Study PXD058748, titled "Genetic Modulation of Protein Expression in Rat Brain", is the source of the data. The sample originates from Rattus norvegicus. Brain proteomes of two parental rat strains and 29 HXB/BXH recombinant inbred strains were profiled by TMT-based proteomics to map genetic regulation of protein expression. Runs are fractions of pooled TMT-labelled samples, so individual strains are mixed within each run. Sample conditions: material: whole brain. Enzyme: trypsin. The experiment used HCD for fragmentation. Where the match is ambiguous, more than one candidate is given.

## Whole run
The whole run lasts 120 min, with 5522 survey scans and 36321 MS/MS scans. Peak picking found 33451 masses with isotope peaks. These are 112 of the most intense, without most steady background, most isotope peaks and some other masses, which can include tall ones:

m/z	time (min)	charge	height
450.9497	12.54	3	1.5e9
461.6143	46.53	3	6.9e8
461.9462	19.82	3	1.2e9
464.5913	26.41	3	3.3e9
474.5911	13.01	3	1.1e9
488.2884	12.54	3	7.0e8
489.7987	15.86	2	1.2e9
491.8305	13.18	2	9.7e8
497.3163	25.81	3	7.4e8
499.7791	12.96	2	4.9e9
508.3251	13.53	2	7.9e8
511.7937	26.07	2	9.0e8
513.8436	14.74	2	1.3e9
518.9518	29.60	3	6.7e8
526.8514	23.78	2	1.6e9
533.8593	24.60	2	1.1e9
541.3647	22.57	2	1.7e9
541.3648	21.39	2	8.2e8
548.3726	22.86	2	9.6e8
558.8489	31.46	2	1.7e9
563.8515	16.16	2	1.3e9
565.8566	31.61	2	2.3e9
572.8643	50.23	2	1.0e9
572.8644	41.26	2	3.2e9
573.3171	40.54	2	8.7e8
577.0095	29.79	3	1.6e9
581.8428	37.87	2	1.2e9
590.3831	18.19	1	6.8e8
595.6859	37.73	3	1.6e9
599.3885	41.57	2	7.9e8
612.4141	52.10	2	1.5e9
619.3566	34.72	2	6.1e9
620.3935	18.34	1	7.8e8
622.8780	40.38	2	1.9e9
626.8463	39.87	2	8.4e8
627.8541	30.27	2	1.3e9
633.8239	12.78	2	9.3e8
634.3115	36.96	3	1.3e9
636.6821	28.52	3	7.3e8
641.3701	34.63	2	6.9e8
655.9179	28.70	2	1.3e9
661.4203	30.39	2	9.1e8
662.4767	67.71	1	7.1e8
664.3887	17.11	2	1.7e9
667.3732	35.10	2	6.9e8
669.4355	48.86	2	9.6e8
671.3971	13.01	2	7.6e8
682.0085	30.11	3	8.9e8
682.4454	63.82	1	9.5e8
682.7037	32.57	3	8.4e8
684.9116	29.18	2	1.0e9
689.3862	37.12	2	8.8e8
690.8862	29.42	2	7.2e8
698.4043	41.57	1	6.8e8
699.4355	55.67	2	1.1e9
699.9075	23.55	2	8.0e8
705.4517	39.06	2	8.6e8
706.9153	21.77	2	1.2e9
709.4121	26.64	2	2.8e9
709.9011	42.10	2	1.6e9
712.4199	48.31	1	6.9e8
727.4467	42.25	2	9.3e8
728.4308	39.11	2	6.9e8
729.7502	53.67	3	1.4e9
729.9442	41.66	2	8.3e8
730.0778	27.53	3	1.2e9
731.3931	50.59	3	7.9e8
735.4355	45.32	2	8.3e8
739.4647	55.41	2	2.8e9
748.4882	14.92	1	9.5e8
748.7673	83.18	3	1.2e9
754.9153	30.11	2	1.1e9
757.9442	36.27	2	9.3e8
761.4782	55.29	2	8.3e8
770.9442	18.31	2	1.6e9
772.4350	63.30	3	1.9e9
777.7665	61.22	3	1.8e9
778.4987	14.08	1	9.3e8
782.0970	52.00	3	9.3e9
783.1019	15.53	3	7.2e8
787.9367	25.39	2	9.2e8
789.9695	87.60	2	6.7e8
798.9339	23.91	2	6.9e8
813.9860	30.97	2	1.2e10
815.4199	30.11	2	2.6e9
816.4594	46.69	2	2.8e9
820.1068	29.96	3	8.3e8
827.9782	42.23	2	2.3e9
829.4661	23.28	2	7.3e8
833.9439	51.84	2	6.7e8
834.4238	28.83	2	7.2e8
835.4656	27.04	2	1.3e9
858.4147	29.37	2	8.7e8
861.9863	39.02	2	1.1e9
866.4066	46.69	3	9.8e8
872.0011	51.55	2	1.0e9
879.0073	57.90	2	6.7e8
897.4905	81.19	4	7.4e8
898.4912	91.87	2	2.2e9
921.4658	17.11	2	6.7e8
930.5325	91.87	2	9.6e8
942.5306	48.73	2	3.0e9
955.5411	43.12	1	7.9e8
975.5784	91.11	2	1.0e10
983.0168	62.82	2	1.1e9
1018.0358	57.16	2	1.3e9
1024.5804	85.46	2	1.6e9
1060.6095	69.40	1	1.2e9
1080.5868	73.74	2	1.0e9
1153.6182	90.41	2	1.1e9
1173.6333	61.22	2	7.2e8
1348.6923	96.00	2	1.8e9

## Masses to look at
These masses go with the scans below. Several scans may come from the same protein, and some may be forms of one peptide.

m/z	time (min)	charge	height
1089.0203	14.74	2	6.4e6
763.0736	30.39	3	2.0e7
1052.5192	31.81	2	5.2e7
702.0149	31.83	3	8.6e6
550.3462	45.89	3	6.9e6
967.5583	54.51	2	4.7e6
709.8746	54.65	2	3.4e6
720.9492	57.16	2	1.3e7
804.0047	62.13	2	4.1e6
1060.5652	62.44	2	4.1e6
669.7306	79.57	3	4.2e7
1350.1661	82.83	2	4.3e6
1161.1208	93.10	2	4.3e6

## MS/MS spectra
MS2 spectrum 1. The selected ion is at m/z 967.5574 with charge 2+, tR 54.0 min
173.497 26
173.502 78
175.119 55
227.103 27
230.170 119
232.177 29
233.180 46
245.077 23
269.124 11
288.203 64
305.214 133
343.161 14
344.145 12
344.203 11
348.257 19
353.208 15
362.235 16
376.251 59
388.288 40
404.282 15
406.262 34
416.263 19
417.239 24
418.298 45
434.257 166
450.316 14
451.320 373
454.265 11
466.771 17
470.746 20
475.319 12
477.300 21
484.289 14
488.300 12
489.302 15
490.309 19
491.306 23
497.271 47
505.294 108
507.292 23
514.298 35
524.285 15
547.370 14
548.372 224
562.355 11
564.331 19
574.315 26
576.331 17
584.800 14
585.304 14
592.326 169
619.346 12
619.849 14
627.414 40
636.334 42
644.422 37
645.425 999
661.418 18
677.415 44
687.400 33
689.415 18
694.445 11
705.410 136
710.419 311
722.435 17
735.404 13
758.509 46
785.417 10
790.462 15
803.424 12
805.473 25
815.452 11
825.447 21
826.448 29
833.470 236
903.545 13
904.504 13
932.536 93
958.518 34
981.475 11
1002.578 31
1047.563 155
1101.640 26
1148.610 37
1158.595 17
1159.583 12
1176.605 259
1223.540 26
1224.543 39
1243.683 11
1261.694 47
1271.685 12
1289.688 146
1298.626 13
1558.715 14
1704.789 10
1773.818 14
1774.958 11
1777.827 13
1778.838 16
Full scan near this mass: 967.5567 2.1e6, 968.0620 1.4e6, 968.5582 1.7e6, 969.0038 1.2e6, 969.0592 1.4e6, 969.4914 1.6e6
Ion assignments: 645.425 is y3 | 451.320 is y1 | 1176.605 is b8 | 833.470 is b5 | 548.372 is y2 | 592.326 is b3 | 434.257 is b1 | 1047.563 is b7 | 1289.688 is b9 | 705.410 is b4 | 305.214 is whole tag | 505.294 is b2 | 932.536 is b6 | 1261.694 is a9 | 758.509 is y4 | 677.415 is a4 | 627.414 is y3-H2O | 1148.610 is a8 | 406.262 is a1 | 687.400 is b4-H2O | 1002.578 is y6 | 574.315 is b3-H2O | 1101.640 is y7 | 805.473 is a5 | 245.077 is int(DE) | 477.300 is a2 | 564.331 is a3 | 1158.595 is b8-H2O | 343.161 is int(QVD) | 1271.685 is b9-H2O | 344.145 is int(VDE) | 1159.583 is b8-NH3 | 815.452 is b5-H2O
First choice: (+304.21)-EASLQVDELPPK(+304.21) (very high, 99%)
From: Contactin associated protein 4 (Predicted) (Cntnap4, A6IZC7)

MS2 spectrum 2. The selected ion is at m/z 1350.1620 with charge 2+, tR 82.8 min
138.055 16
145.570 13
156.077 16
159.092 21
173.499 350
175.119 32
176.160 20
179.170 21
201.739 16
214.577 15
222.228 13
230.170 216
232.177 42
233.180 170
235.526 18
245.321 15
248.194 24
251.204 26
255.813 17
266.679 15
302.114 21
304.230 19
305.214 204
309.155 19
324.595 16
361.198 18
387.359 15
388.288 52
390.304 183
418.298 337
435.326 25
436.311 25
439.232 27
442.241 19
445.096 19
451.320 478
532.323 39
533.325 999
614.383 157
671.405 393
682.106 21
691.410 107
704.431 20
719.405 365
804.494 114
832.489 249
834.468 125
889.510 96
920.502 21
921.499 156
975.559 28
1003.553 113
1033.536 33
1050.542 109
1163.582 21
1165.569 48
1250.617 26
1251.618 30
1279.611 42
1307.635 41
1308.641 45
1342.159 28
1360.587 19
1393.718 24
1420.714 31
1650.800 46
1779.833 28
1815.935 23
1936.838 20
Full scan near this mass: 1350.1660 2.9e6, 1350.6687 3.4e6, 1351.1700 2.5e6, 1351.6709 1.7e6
Ion assignments: 533.325 is b2 | 451.320 is y1 | 671.405 is y3 | 719.405 is b3 | 418.298 is b1 | 832.489 is b4 | 305.214 is whole tag | 390.304 is a1 | 614.383 is y2 | 921.499 is y5 | 834.468 is y4 | 804.494 is a4 | 1003.553 is b6 | 1050.542 is y6 | 691.410 is a3 | 889.510 is b5 | 1165.569 is y7 | 1308.641 is b9 isotope | 1279.611 is y8 | 1307.635 is b9 | 1420.714 is b10 | 1251.618 is b8 isotope | 975.559 is a6 | 1250.617 is b8 | 159.092 is imm W | 1163.582 is b7 | 302.114 is int(DW)
First choice: (+304.21)-LDWLGNC(+57.02)SGLNDESYGYK(+304.21) (very high, 99%)
From: Sodium/potassium-transporting ATPase subunit beta-1 (Atp1b1, P07340)

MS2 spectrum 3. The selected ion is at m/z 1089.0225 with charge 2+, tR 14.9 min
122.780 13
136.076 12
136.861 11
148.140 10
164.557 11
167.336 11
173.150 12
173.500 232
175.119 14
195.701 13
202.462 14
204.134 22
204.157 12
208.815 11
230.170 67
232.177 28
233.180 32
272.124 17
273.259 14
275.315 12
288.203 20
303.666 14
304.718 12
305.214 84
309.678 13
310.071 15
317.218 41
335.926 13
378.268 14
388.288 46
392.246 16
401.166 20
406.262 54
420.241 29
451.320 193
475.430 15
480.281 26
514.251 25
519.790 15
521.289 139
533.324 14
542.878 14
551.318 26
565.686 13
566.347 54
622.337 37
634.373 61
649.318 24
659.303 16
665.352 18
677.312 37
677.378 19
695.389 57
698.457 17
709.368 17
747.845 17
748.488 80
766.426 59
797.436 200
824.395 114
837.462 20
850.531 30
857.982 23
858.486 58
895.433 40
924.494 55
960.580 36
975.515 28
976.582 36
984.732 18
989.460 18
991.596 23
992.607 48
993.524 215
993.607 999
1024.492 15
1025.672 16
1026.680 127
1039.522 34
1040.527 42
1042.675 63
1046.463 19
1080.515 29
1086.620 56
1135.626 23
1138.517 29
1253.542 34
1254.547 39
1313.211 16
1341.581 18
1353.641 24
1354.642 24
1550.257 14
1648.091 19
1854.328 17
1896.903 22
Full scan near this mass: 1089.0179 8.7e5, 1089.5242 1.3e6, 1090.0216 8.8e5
Ion assignments: 451.320 is y1 | 521.289 is b2 | 824.395 is b5 | 305.214 is whole tag | 766.426 is y4 | 695.389 is y3 | 924.494 is y6 | 406.262 is b1 | 566.347 is y2 | 1040.527 is y7 isotope | 895.433 is b6 | 1254.547 is b9 isotope | 622.337 is b3 | 1253.542 is b9 | 1039.522 is y7 | 1138.517 is b8 | 1080.515 is precursor-NH3++ | 1354.642 is y10 isotope | 1353.641 is y10 | 837.462 is y5 | 677.378 is y3-H2O | 272.124 is int(AAE) | 709.368 is b4 | 378.268 is a1
First choice: (+304.21)-TDTSDAQDDSAAEDK(+304.21) (very high, 99%)
From: RING-type E3 ubiquitin transferase (Dzip3, D4A1V8)

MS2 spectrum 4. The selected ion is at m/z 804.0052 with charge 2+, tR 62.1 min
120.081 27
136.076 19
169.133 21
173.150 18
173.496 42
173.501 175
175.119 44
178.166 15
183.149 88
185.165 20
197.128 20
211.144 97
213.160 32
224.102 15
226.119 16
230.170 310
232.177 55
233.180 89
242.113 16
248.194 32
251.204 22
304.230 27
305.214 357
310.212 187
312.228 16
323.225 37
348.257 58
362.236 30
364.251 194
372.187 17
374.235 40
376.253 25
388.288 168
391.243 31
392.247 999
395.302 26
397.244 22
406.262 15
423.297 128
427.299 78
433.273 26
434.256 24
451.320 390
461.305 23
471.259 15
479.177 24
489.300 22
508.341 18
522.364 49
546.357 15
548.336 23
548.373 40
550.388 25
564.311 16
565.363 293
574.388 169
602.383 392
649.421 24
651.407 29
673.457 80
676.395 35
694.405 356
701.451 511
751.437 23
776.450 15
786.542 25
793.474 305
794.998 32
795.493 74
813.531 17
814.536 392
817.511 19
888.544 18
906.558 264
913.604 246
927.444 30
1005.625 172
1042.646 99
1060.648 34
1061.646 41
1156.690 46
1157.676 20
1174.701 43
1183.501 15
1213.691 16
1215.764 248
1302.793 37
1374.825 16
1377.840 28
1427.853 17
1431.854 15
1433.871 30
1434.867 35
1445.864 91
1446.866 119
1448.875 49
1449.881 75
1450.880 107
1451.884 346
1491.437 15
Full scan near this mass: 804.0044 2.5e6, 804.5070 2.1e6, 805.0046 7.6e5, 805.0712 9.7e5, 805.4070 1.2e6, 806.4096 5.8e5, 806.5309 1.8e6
Ion assignments: 392.247 is b1 | 701.451 is b4 | 602.383 is b3 | 814.536 is b5 | 451.320 is y1 | 305.214 is whole tag | 694.405 is y3 | 793.474 is y4 | 565.363 is y2 | 906.558 is y5 | 1215.764 is y8 | 913.604 is b6 | 364.251 is a1 | 310.212 is int(PIV) | 1005.625 is y6 | 574.388 is a3 | 423.297 is int(PIVL) | 1042.646 is b7 | 211.144 is int(PI) | 183.149 is int(PI-CO) | 673.457 is a4 | 795.493 is precursor-NH3++ | 522.364 is int(PIVLV) | 1156.690 is b8 | 676.395 is y3-H2O | 213.160 is int(IV) | 794.998 is precursor-H2O++ | 651.407 is int(PIVLVE) | 786.542 is a5 | 461.305 is a2 | 548.336 is y2-NH3 | 489.300 is b2 | 397.244 is y4++ | 185.165 is int(IV-CO) | 888.544 is y5-H2O | 312.228 is int(VLV) | 776.450 is y4-NH3
First choice: (+304.21)-SPIVLVENK(+304.21) (very high, 99%)
From: Protein prenyltransferase alpha subunit repeat containing 1 (Ptar1, D3ZWG9)

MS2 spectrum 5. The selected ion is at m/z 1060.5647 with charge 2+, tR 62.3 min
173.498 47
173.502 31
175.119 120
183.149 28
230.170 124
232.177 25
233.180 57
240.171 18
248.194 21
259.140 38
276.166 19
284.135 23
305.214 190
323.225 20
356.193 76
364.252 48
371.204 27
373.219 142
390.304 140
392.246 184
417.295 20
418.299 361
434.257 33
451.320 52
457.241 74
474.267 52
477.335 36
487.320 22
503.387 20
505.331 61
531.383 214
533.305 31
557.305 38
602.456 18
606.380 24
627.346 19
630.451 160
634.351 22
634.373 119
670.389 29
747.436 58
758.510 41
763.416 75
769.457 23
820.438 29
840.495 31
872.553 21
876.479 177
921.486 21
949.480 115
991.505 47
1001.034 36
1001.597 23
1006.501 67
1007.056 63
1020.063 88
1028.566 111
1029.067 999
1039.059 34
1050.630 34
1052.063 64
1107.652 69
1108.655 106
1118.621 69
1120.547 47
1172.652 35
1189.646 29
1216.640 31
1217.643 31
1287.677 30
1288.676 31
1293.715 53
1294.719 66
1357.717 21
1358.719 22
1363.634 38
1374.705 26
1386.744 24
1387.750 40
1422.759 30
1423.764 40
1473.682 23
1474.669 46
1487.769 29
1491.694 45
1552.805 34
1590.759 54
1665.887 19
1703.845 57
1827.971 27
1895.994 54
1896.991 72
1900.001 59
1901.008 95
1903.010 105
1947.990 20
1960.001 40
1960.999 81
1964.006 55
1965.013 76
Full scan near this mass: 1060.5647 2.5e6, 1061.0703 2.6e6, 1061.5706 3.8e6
Ion assignments: 305.214 is whole tag | 392.246 is b1 | 373.219 is y3 | 175.119 is y1 | 634.373 is b3 | 949.480 is b6 | 1028.566 is precursor-CH4SO++ | 356.193 is y3-NH3 | 763.416 is b4 | 457.241 is y4-NH3 | 1107.652 is y11-CH4SO | 1006.501 is b7 | 1294.719 is y13-CH4SO isotope | 505.331 is b2 | 1293.715 is y13-CH4SO | 474.267 is y4 | 364.252 is a1 | 1423.764 is y14-CH4SO isotope | 1387.750 is b11 isotope | 557.305 is y5-CH4SO | 259.140 is y2-NH3 | 477.335 is a2 | 1050.630 is y10-CH4SO | 1217.643 is b9 isotope | 1288.676 is b10 isotope | 1216.640 is b9 | 840.495 is y8-CH4SO | 1287.677 is b10 | 1422.759 is y14-CH4SO | 670.389 is y6-CH4SO | 820.438 is b5 | 1386.744 is b11 | 606.380 is a3 | 769.457 is y7-CH4SO | 1358.719 is y13 isotope | 487.320 is b2-H2O | 1357.717 is y13 | 921.486 is a6 | 276.166 is y2
First choice: (+304.21)-SLEEGEGPIAVIM(+15.99)TPTR (very high, 99%)
From: Probable ATP-dependent RNA helicase DDX46 (Ddx46, Q62780)
Probable co-eluting peptide: (+304.21)-ILVQNEEDEITGTVTR, charge 2, m/z 1061.07; its peaks: 531.383 is b2 | 533.305 is y5 | 630.451 is b3 | 634.351 is y6 | 747.436 is y7 | 758.510 is b4 | 872.553 is b5 | 876.479 is y8 | 991.505 is y9 | 1001.597 is b6 | 1120.547 is y10 | 1363.634 is y12 | 1374.705 is b9 | 1491.694 is y13 | 1590.759 is y14 | 1703.845 is y15

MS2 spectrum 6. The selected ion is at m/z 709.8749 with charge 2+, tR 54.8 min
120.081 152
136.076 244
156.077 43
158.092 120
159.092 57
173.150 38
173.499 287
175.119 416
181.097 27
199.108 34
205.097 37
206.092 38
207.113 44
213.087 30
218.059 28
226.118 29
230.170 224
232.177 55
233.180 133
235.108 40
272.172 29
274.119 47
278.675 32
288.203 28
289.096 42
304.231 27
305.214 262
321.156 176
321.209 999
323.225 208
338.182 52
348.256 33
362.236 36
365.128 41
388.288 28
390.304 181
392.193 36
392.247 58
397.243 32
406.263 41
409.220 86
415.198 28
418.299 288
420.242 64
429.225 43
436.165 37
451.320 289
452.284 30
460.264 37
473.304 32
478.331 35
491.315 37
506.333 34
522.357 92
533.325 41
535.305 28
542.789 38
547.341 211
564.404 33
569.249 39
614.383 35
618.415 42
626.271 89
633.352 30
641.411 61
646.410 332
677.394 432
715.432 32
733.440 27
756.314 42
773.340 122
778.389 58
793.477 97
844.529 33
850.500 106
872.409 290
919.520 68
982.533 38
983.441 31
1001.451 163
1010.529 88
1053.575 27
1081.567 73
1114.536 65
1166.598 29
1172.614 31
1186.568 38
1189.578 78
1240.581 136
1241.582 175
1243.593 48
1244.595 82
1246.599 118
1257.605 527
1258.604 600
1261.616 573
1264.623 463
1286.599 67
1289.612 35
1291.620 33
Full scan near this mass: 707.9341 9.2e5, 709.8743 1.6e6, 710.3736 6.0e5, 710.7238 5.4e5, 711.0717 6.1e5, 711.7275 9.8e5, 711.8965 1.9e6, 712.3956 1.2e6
Ion assignments: 175.119 is y1 | 646.410 is b3 | 872.409 is y7 | 418.299 is b1 | 305.214 is whole tag | 136.076 is imm Y | 547.341 is b2 | 390.304 is a1 | 321.156 is y2-NH3 | 1001.451 is y8 | 120.081 is imm F | 773.340 is y6 | 158.092 is y1-NH3 | 850.500 is b5 | 793.477 is b4 | 626.271 is y5 | 1010.529 is b6 | 409.220 is y3 | 1081.567 is b7 | 338.182 is y2 | 289.096 is int(GC(+57.02)A) | 756.314 is y6-NH3 | 618.415 is a3 | 365.128 is int(FGC(+57.02)) | 569.249 is y4 | 982.533 is a6 | 436.165 is int(FGC(+57.02)A) | 392.193 is y3-NH3 | 983.441 is y8-H2O | 1053.575 is a7
First choice: (+304.21)-IEVFGC(+57.02)AYR (very high, 99%)
From: Contactin associated protein 4 (Predicted) (Cntnap4, A6IZC7)

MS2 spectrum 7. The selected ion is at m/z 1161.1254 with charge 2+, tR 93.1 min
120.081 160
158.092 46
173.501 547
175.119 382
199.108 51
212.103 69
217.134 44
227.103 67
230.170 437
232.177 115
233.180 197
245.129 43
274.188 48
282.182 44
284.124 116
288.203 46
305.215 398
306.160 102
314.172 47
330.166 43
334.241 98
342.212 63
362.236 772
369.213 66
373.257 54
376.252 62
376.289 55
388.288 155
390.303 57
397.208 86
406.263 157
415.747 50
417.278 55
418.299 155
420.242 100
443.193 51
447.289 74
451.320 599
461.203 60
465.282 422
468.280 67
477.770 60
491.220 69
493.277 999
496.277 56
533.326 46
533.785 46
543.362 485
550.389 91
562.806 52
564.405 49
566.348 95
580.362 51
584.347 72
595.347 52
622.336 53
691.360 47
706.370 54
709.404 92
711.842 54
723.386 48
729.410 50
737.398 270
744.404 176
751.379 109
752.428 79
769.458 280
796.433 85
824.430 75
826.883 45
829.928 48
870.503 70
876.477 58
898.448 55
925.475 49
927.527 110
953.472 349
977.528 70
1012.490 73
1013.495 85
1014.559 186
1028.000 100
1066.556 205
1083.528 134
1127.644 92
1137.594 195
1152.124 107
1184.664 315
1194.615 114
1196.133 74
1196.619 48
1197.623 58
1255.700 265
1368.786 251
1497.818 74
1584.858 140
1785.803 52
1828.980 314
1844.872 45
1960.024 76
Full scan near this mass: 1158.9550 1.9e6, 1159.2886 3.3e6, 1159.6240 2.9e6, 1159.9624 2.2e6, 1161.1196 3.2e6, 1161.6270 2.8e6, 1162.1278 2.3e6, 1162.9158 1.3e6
Ion assignments: 493.277 is b2 | 362.236 is b1 | 543.362 is y5 | 465.282 is a2 | 305.215 is whole tag | 175.119 is y1 | 953.472 is b6 | 1184.664 is y12 | 1828.980 is y18 | 769.458 is y7 | 737.398 is b4 | 1255.700 is y13 | 1368.786 is y14 | 1066.556 is b7 | 1137.594 is b8 | 1014.559 is y10 | 120.081 is imm F | 1584.858 is y16 | 284.124 is int(PEG) | 1194.615 is b9 | 927.527 is y9 | 1152.124 is precursor-H2O++ | 334.241 is a1 | 1127.644 is y11 | 709.404 is a4 | 397.208 is int(PEGL) | 796.433 is a5 | 752.428 is y7-NH3 | 1960.024 is y19 | 824.430 is b5 | 1497.818 is y15 | 870.503 is y8 | 227.103 is int(PE) | 461.203 is int(PFSE) | 496.277 is int(PEGLV) | 373.257 is y3 | 595.347 is int(PEGLVV) | 199.108 is int(TP) | 925.475 is a6 | 274.188 is y2 | 314.172 is int(ELA) | 158.092 is y1-NH3 | 217.134 is int(PF-CO) | 245.129 is int(PF) | 330.166 is int(SEL)
First choice: (+304.21)-GMPFSELAGLSGTPEGLVVR (very high, 99%)
From: SKI2 subunit of superkiller complex (Skic2, A0ABK0KVJ4)

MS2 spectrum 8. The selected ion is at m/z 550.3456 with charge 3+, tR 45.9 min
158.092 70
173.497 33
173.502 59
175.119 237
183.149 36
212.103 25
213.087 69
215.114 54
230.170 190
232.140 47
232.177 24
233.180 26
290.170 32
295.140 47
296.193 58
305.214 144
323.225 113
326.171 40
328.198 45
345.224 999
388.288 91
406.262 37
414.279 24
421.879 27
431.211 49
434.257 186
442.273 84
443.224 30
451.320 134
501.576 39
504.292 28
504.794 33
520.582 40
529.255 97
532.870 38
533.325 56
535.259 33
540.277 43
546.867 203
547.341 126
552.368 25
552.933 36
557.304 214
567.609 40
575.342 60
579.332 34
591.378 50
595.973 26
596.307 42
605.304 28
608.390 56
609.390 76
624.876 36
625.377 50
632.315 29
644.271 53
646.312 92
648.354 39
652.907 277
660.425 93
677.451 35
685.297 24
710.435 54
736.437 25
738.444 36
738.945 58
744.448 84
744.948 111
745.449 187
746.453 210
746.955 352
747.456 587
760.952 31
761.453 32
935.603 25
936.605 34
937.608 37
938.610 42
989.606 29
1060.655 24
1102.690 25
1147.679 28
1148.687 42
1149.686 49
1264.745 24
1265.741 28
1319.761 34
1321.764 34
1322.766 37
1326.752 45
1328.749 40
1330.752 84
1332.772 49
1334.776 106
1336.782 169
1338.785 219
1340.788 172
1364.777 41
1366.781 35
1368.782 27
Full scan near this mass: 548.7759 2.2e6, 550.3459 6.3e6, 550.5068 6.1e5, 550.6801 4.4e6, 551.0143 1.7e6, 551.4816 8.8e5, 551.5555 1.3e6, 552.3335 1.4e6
Ion assignments: 345.224 is y3 | 652.907 is b6++ | 175.119 is y1 | 557.304 is y5 | 546.867 is b4++ | 434.257 is b1 | 305.214 is whole tag | 547.341 is b2 | 660.425 is b3 | 158.092 is y1-NH3 | 608.390 is y8++ | 215.114 is y2-NH3 | 232.140 is y2 | 328.198 is y3-NH3 | 540.277 is y5-NH3 | 326.171 is int(PDL) | 406.262 is a1 | 443.224 is y4-NH3 | 989.606 is y6 | 1102.690 is y7
First choice: (+304.21)-ELLK(+304.21)PDLGR (very high, 99%)
From: RCG36779 (rCG_36779, A6JSG8)

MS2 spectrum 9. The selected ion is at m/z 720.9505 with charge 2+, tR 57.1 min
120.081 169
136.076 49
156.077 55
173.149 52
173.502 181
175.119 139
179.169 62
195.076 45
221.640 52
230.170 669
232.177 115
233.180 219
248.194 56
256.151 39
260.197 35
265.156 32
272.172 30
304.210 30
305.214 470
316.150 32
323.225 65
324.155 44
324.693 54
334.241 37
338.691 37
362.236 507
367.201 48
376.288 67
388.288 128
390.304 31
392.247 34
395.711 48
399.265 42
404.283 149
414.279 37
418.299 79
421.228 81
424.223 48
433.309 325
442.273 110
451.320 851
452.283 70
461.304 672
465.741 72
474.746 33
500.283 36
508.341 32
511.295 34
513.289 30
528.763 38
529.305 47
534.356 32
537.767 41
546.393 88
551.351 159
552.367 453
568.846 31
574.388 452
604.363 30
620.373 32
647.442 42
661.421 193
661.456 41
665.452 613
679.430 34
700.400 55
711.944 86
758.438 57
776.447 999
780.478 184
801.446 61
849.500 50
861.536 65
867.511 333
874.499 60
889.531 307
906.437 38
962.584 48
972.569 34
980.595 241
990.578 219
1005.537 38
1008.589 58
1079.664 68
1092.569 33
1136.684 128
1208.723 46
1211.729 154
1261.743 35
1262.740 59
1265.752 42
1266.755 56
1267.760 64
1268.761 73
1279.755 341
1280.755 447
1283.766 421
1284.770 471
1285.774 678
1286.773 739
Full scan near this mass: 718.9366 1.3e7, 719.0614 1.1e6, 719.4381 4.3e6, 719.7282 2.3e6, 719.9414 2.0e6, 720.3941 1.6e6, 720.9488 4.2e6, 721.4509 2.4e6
Ion assignments: 776.447 is b5 | 451.320 is y1 | 461.304 is b2 | 665.452 is y3 | 362.236 is b1 | 305.214 is whole tag | 552.367 is y2 | 574.388 is b3 | 867.511 is y5 | 433.309 is a2 | 889.531 is b6 | 980.595 is y6 | 990.578 is b7 | 661.421 is b4 | 780.478 is y4 | 546.393 is a3 | 711.944 is precursor-H2O++ | 1079.664 is y7 | 861.536 is a6 | 758.438 is b5-H2O | 849.500 is y5-H2O | 962.584 is y6-H2O | 647.442 is y3-H2O | 334.241 is a1 | 972.569 is b7-H2O | 534.356 is y2-H2O | 316.150 is int(LSD)
First choice: (+304.21)-GVLSDLTK(+304.21) (very high, 99%)
From: Tetraspanin (Tspan14, D4A0Z1)

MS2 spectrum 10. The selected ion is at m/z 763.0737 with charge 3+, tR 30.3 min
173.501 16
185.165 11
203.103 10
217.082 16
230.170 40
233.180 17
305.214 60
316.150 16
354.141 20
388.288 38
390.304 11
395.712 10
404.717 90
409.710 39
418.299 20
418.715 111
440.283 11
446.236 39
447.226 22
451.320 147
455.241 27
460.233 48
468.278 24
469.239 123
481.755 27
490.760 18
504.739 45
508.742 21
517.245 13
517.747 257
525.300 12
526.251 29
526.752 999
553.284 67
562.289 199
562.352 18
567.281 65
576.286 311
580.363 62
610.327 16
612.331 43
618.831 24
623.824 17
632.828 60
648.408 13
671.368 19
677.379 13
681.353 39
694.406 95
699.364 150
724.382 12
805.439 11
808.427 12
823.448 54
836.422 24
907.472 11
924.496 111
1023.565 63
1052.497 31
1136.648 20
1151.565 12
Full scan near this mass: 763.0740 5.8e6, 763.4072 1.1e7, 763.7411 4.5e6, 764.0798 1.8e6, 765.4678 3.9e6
Ion assignments: 526.752 is b7++ | 576.286 is b8++ | 517.747 is b7-H2O++ | 699.364 is b4 | 451.320 is y1 | 469.239 is b6++ | 924.496 is y5 | 418.715 is b5++ | 694.406 is y3 | 567.281 is b8-H2O++ | 1023.565 is y6 | 580.363 is y2 | 305.214 is whole tag | 632.828 is b9++ | 823.448 is y4 | 460.233 is b6-H2O++ | 612.331 is b3 | 409.710 is b5-H2O++ | 681.353 is b4-H2O | 1052.497 is b7 | 468.278 is b1 | 836.422 is b5 | 1136.648 is y7 | 354.141 is int(HTD) | 671.368 is a4 | 562.352 is y2-H2O | 623.824 is b9-H2O++ | 316.150 is int(TDV) | 217.082 is int(TD) | 677.379 is y3-NH3 | 525.300 is b2 | 808.427 is a5 | 1151.565 is b8 | 907.472 is y5-NH3 | 805.439 is y4-H2O | 440.283 is a1
First choice: (+304.21)-YGSSHTDVIVTENEK(+304.21) (very high, 99%)
From: Delta-1-pyrroline-5-carboxylate synthase (Aldh18a1, A0A8I6AAN3)

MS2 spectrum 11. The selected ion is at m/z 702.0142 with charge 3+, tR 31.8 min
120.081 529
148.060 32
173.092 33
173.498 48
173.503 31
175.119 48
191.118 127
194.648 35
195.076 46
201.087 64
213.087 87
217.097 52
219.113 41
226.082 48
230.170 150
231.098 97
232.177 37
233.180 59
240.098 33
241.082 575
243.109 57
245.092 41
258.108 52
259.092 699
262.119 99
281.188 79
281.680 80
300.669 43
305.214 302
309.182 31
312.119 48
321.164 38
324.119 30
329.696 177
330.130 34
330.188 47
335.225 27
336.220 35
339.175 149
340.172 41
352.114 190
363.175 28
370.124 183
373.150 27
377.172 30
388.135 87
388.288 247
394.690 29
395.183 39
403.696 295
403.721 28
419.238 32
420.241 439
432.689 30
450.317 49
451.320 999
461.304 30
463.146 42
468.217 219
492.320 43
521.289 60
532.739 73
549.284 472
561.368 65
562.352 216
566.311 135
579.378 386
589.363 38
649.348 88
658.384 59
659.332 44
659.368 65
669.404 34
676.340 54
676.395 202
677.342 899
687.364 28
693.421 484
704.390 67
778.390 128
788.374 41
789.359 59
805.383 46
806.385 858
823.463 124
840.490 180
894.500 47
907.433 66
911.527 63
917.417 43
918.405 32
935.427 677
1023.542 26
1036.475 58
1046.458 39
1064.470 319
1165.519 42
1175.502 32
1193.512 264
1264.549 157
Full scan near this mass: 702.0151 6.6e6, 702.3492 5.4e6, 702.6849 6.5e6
Ion assignments: 451.320 is y1 | 677.342 is b3 | 806.385 is b4 | 259.092 is int(EE) | 935.427 is b5 | 241.082 is int(EE-H2O) | 120.081 is imm F | 693.421 is y3 | 549.284 is b2 | 420.241 is b1 | 579.378 is y2 | 1064.470 is b6 | 305.214 is whole tag | 1193.512 is b7 | 562.352 is y2-NH3 | 676.395 is y3-NH3 | 370.124 is int(EEE-H2O) | 840.490 is y4 | 1264.549 is b8 | 778.390 is a4 | 191.118 is int(AF-CO) | 823.463 is y4-NH3 | 262.119 is int(FN) | 231.098 is int(EE-CO) | 649.348 is a3 | 388.135 is int(EEE) | 281.680 is y2-NH3++ | 907.433 is a5 | 561.368 is y2-H2O | 201.087 is int(EA) | 911.527 is y5 | 521.289 is a2 | 789.359 is b4-NH3 | 1036.475 is a6 | 243.109 is int(NQ) | 258.108 is int(EQ) | 312.119 is int(EEA-H2O) | 894.500 is y5-NH3 | 659.332 is b3-H2O | 917.417 is b5-H2O | 1165.519 is a7 | 219.113 is int(AF) | 788.374 is b4-H2O | 1046.458 is b6-H2O | 330.130 is int(EEA) | 240.098 is int(EQ-H2O) | 173.092 is int(EA-CO) | 1175.502 is b7-H2O | 918.405 is b5-NH3 | 1023.542 is y6-NH3
First choice: (+304.21)-DEQEEEEAFNQK(+304.21) (very high, 99%)
From: Voltage-dependent R-type calcium channel subunit alpha-1E (Cacna1e, Q07652)

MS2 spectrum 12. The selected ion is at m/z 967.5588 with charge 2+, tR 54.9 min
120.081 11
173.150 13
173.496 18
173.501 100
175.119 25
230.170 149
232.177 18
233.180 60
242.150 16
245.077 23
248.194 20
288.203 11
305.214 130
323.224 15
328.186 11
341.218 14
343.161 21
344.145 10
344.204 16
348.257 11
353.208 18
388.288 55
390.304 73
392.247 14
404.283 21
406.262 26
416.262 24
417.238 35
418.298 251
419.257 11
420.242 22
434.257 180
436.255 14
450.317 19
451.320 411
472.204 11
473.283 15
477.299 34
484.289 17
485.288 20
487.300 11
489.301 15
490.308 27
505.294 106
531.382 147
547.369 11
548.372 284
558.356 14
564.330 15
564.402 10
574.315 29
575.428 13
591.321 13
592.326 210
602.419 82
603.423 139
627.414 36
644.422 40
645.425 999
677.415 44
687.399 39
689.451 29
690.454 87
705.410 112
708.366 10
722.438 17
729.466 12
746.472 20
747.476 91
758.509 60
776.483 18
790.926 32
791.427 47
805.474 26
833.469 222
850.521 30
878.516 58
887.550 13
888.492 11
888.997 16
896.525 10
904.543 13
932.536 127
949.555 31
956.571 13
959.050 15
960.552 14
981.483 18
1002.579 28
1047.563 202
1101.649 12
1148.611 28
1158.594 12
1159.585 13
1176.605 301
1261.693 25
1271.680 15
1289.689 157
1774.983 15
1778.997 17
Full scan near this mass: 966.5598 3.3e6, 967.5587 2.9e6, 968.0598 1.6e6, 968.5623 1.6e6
The same precursor as scan 1. Recurring here: that scan's b8, b9, y1, y2, y3, y4, y6 and y7.
Ion assignments: 645.425 is y3 | 451.320 is y1 | 1176.605 is b8 | 548.372 is y2 | 833.469 is b5 | 592.326 is b3 | 1047.563 is b7 | 434.257 is b1 | 1289.689 is b9 | 305.214 is whole tag | 932.536 is b6 | 705.410 is b4 | 505.294 is b2 | 758.509 is y4 | 677.415 is a4 | 687.399 is b4-H2O | 627.414 is y3-H2O | 477.299 is a2 | 574.315 is b3-H2O | 1002.579 is y6 | 1148.611 is a8 | 406.262 is a1 | 805.474 is a5 | 1261.693 is a9 | 245.077 is int(DE) | 343.161 is int(QVD) | 242.150 is int(LQ) | 1271.680 is b9-H2O | 959.050 is precursor-NH3++ | 564.330 is a3 | 341.218 is int(LQV) | 904.543 is a6 | 1159.585 is b8-NH3 | 887.550 is y5 | 1158.594 is b8-H2O | 1101.649 is y7 | 472.204 is int(QVDE) | 344.145 is int(VDE)
First choice: (+304.21)-EASLQVDELPPK(+304.21) (very high, 99%)
From: Contactin associated protein 4 (Predicted) (Cntnap4, A6IZC7)

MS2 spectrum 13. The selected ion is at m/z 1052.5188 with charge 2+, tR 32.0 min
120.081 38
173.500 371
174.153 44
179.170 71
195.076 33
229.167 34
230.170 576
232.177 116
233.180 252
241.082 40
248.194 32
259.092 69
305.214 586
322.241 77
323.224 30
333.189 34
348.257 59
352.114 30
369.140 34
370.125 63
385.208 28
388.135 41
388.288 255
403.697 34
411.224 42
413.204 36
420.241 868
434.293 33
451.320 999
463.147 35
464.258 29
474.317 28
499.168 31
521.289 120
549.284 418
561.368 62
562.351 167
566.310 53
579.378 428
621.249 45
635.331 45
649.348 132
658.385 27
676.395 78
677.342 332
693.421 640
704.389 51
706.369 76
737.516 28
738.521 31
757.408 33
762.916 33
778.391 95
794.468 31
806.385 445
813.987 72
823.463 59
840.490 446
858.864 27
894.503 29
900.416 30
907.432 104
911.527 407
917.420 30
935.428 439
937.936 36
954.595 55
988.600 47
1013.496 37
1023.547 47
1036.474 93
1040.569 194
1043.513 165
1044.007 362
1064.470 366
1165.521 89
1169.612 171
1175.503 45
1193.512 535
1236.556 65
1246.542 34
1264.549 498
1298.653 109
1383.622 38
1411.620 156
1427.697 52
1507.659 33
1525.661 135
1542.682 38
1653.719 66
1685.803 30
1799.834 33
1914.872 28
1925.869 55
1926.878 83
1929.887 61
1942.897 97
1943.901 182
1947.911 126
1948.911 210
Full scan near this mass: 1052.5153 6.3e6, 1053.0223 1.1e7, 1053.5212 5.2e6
The same neutral mass as scan 11, at another charge and at about the same time. Recurring here: that scan's b6, b7, b8, y1, y2, y3, y4 and y5.
Ion assignments: 451.320 is y1 | 420.241 is b1 | 693.421 is y3 | 305.214 is whole tag | 1193.512 is b7 | 1264.549 is b8 | 840.490 is y4 | 806.385 is b4 | 935.428 is b5 | 579.378 is y2 | 549.284 is b2 | 911.527 is y5 | 1064.470 is b6 | 1044.007 is precursor-NH3++ | 677.342 is b3 | 1040.569 is y6 | 1169.612 is y7 | 562.351 is y2-NH3 | 1043.513 is precursor-H2O++ | 1411.620 is b9 | 1525.661 is b10 | 649.348 is a3 | 521.289 is a2 | 1298.653 is y8 | 907.432 is a5 | 778.391 is a4 | 1036.474 is a6 | 1165.521 is a7 | 676.395 is y3-NH3 | 259.092 is int(EE) | 1653.719 is b11 | 1236.556 is a8 | 370.125 is int(EEE-H2O) | 561.368 is y2-H2O | 823.463 is y4-NH3 | 1427.697 is y9 | 1023.547 is y6-NH3 | 1175.503 is b7-H2O | 388.135 is int(EEE) | 241.082 is int(EE-H2O) | 1383.622 is a9 | 120.081 is imm F | 1246.542 is b8-H2O | 434.293 is y1-NH3 | 1507.659 is b10-H2O | 917.420 is b5-H2O | 894.503 is y5-NH3
First choice: (+304.21)-DEQEEEEAFNQK(+304.21) (very high, 99%)
From: Voltage-dependent R-type calcium channel subunit alpha-1E (Cacna1e, Q07652)

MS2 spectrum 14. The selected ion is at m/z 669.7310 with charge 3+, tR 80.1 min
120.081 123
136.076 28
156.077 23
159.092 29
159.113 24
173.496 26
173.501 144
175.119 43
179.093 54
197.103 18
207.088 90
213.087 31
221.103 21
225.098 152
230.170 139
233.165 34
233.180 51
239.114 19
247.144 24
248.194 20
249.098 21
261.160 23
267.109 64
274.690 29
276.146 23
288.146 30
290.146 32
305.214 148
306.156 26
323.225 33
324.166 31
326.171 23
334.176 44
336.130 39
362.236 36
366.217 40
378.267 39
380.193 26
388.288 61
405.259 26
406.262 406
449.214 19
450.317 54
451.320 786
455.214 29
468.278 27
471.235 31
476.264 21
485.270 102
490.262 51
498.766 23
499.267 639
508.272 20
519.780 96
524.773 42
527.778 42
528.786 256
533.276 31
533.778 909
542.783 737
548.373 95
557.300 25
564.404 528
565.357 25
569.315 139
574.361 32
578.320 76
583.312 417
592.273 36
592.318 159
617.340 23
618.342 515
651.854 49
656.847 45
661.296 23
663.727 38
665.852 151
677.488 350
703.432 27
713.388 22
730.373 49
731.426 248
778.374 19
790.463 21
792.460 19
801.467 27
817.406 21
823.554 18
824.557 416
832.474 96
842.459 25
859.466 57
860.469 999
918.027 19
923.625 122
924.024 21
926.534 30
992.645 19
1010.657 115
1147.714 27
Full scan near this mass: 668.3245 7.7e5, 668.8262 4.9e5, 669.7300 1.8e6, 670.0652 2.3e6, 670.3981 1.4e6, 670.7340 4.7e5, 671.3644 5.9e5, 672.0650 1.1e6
Ion assignments: 860.469 is b5 | 533.778 is b7-H2O++ | 451.320 is y1 | 542.783 is b7++ | 499.267 is b6++ | 564.404 is y2 | 618.342 is b3 | 583.312 is b8-H2O++ | 824.557 is y4 | 406.262 is b1 | 677.488 is y3 | 731.426 is b4 | 592.318 is b8++ | 225.098 is int(HS) | 665.852 is b9++ | 305.214 is whole tag | 120.081 is imm F | 923.625 is y5 | 1010.657 is y6 | 832.474 is a5 | 207.088 is int(HS-H2O) | 267.109 is int(EH) | 490.262 is b6-H2O++ | 656.847 is b9-H2O++ | 334.176 is int(SVF) | 378.267 is a1 | 663.727 is precursor-H2O+++ | 592.273 is int(PDLEH) | 233.165 is int(FL-CO) | 574.361 is y7++ | 471.235 is int(HSVF) | 213.087 is int(PD) | 324.166 is int(HSV) | 455.214 is int(PDLE) | 703.432 is a4 | 1147.714 is y7 | 801.467 is y11++ | 306.156 is int(HSV-H2O) | 380.193 is int(LEH) | 565.357 is y7-H2O++ | 842.459 is b5-H2O | 247.144 is int(VF) | 326.171 is int(PDL) | 261.160 is int(FL) | 713.388 is b10-H2O++ | 249.098 is int(EH-H2O) | 239.114 is int(EH-CO) | 992.645 is y6-H2O | 792.460 is y11-H2O++ | 197.103 is int(HS-CO)
First choice: (+304.21)-TPDLEHSVFLLK(+304.21) (very high, 99%)
From: MICOS complex subunit (Apool, A6IV95)

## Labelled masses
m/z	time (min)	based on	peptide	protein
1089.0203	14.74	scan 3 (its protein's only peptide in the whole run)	(+304.21)-TDTSDAQDDSAAEDK(+304.21)	Dzip3 (rests on one peptide)
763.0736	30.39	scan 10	(+304.21)-YGSSHTDVIVTENEK(+304.21)	Aldh18a1
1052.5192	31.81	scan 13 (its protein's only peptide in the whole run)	(+304.21)-DEQEEEEAFNQK(+304.21)	Cacna1e (rests on one peptide)
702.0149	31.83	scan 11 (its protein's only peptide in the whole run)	(+304.21)-DEQEEEEAFNQK(+304.21)	Cacna1e (rests on one peptide)
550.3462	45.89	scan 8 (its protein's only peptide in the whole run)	(+304.21)-ELLK(+304.21)PDLGR	RCG36779 (A6JSG8) (rests on one peptide)
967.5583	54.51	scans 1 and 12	(+304.21)-EASLQVDELPPK(+304.21)	Cntnap4
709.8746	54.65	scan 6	(+304.21)-IEVFGC(+57.02)AYR	Cntnap4
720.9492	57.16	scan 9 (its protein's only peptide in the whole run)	(+304.21)-GVLSDLTK(+304.21)	Tspan14 (rests on one peptide)
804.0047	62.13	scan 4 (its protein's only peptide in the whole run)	(+304.21)-SPIVLVENK(+304.21)	Ptar1 (rests on one peptide)
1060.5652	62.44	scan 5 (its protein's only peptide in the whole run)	(+304.21)-SLEEGEGPIAVIM(+15.99)TPTR	Ddx46 (rests on one peptide)
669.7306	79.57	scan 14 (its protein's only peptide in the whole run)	(+304.21)-TPDLEHSVFLLK(+304.21)	Apool (rests on one peptide)
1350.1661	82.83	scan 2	(+304.21)-LDWLGNC(+57.02)SGLNDESYGYK(+304.21)	Atp1b1
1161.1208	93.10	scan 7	(+304.21)-GMPFSELAGLSGTPEGLVVR	Skic2

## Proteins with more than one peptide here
- Scans 1, 6 and 12: 2 peptides of Contactin associated protein 4 (Predicted) (Cntnap4, A6IZC7). These scans cover residues 174-182 and 889-900 of its 1310 residues.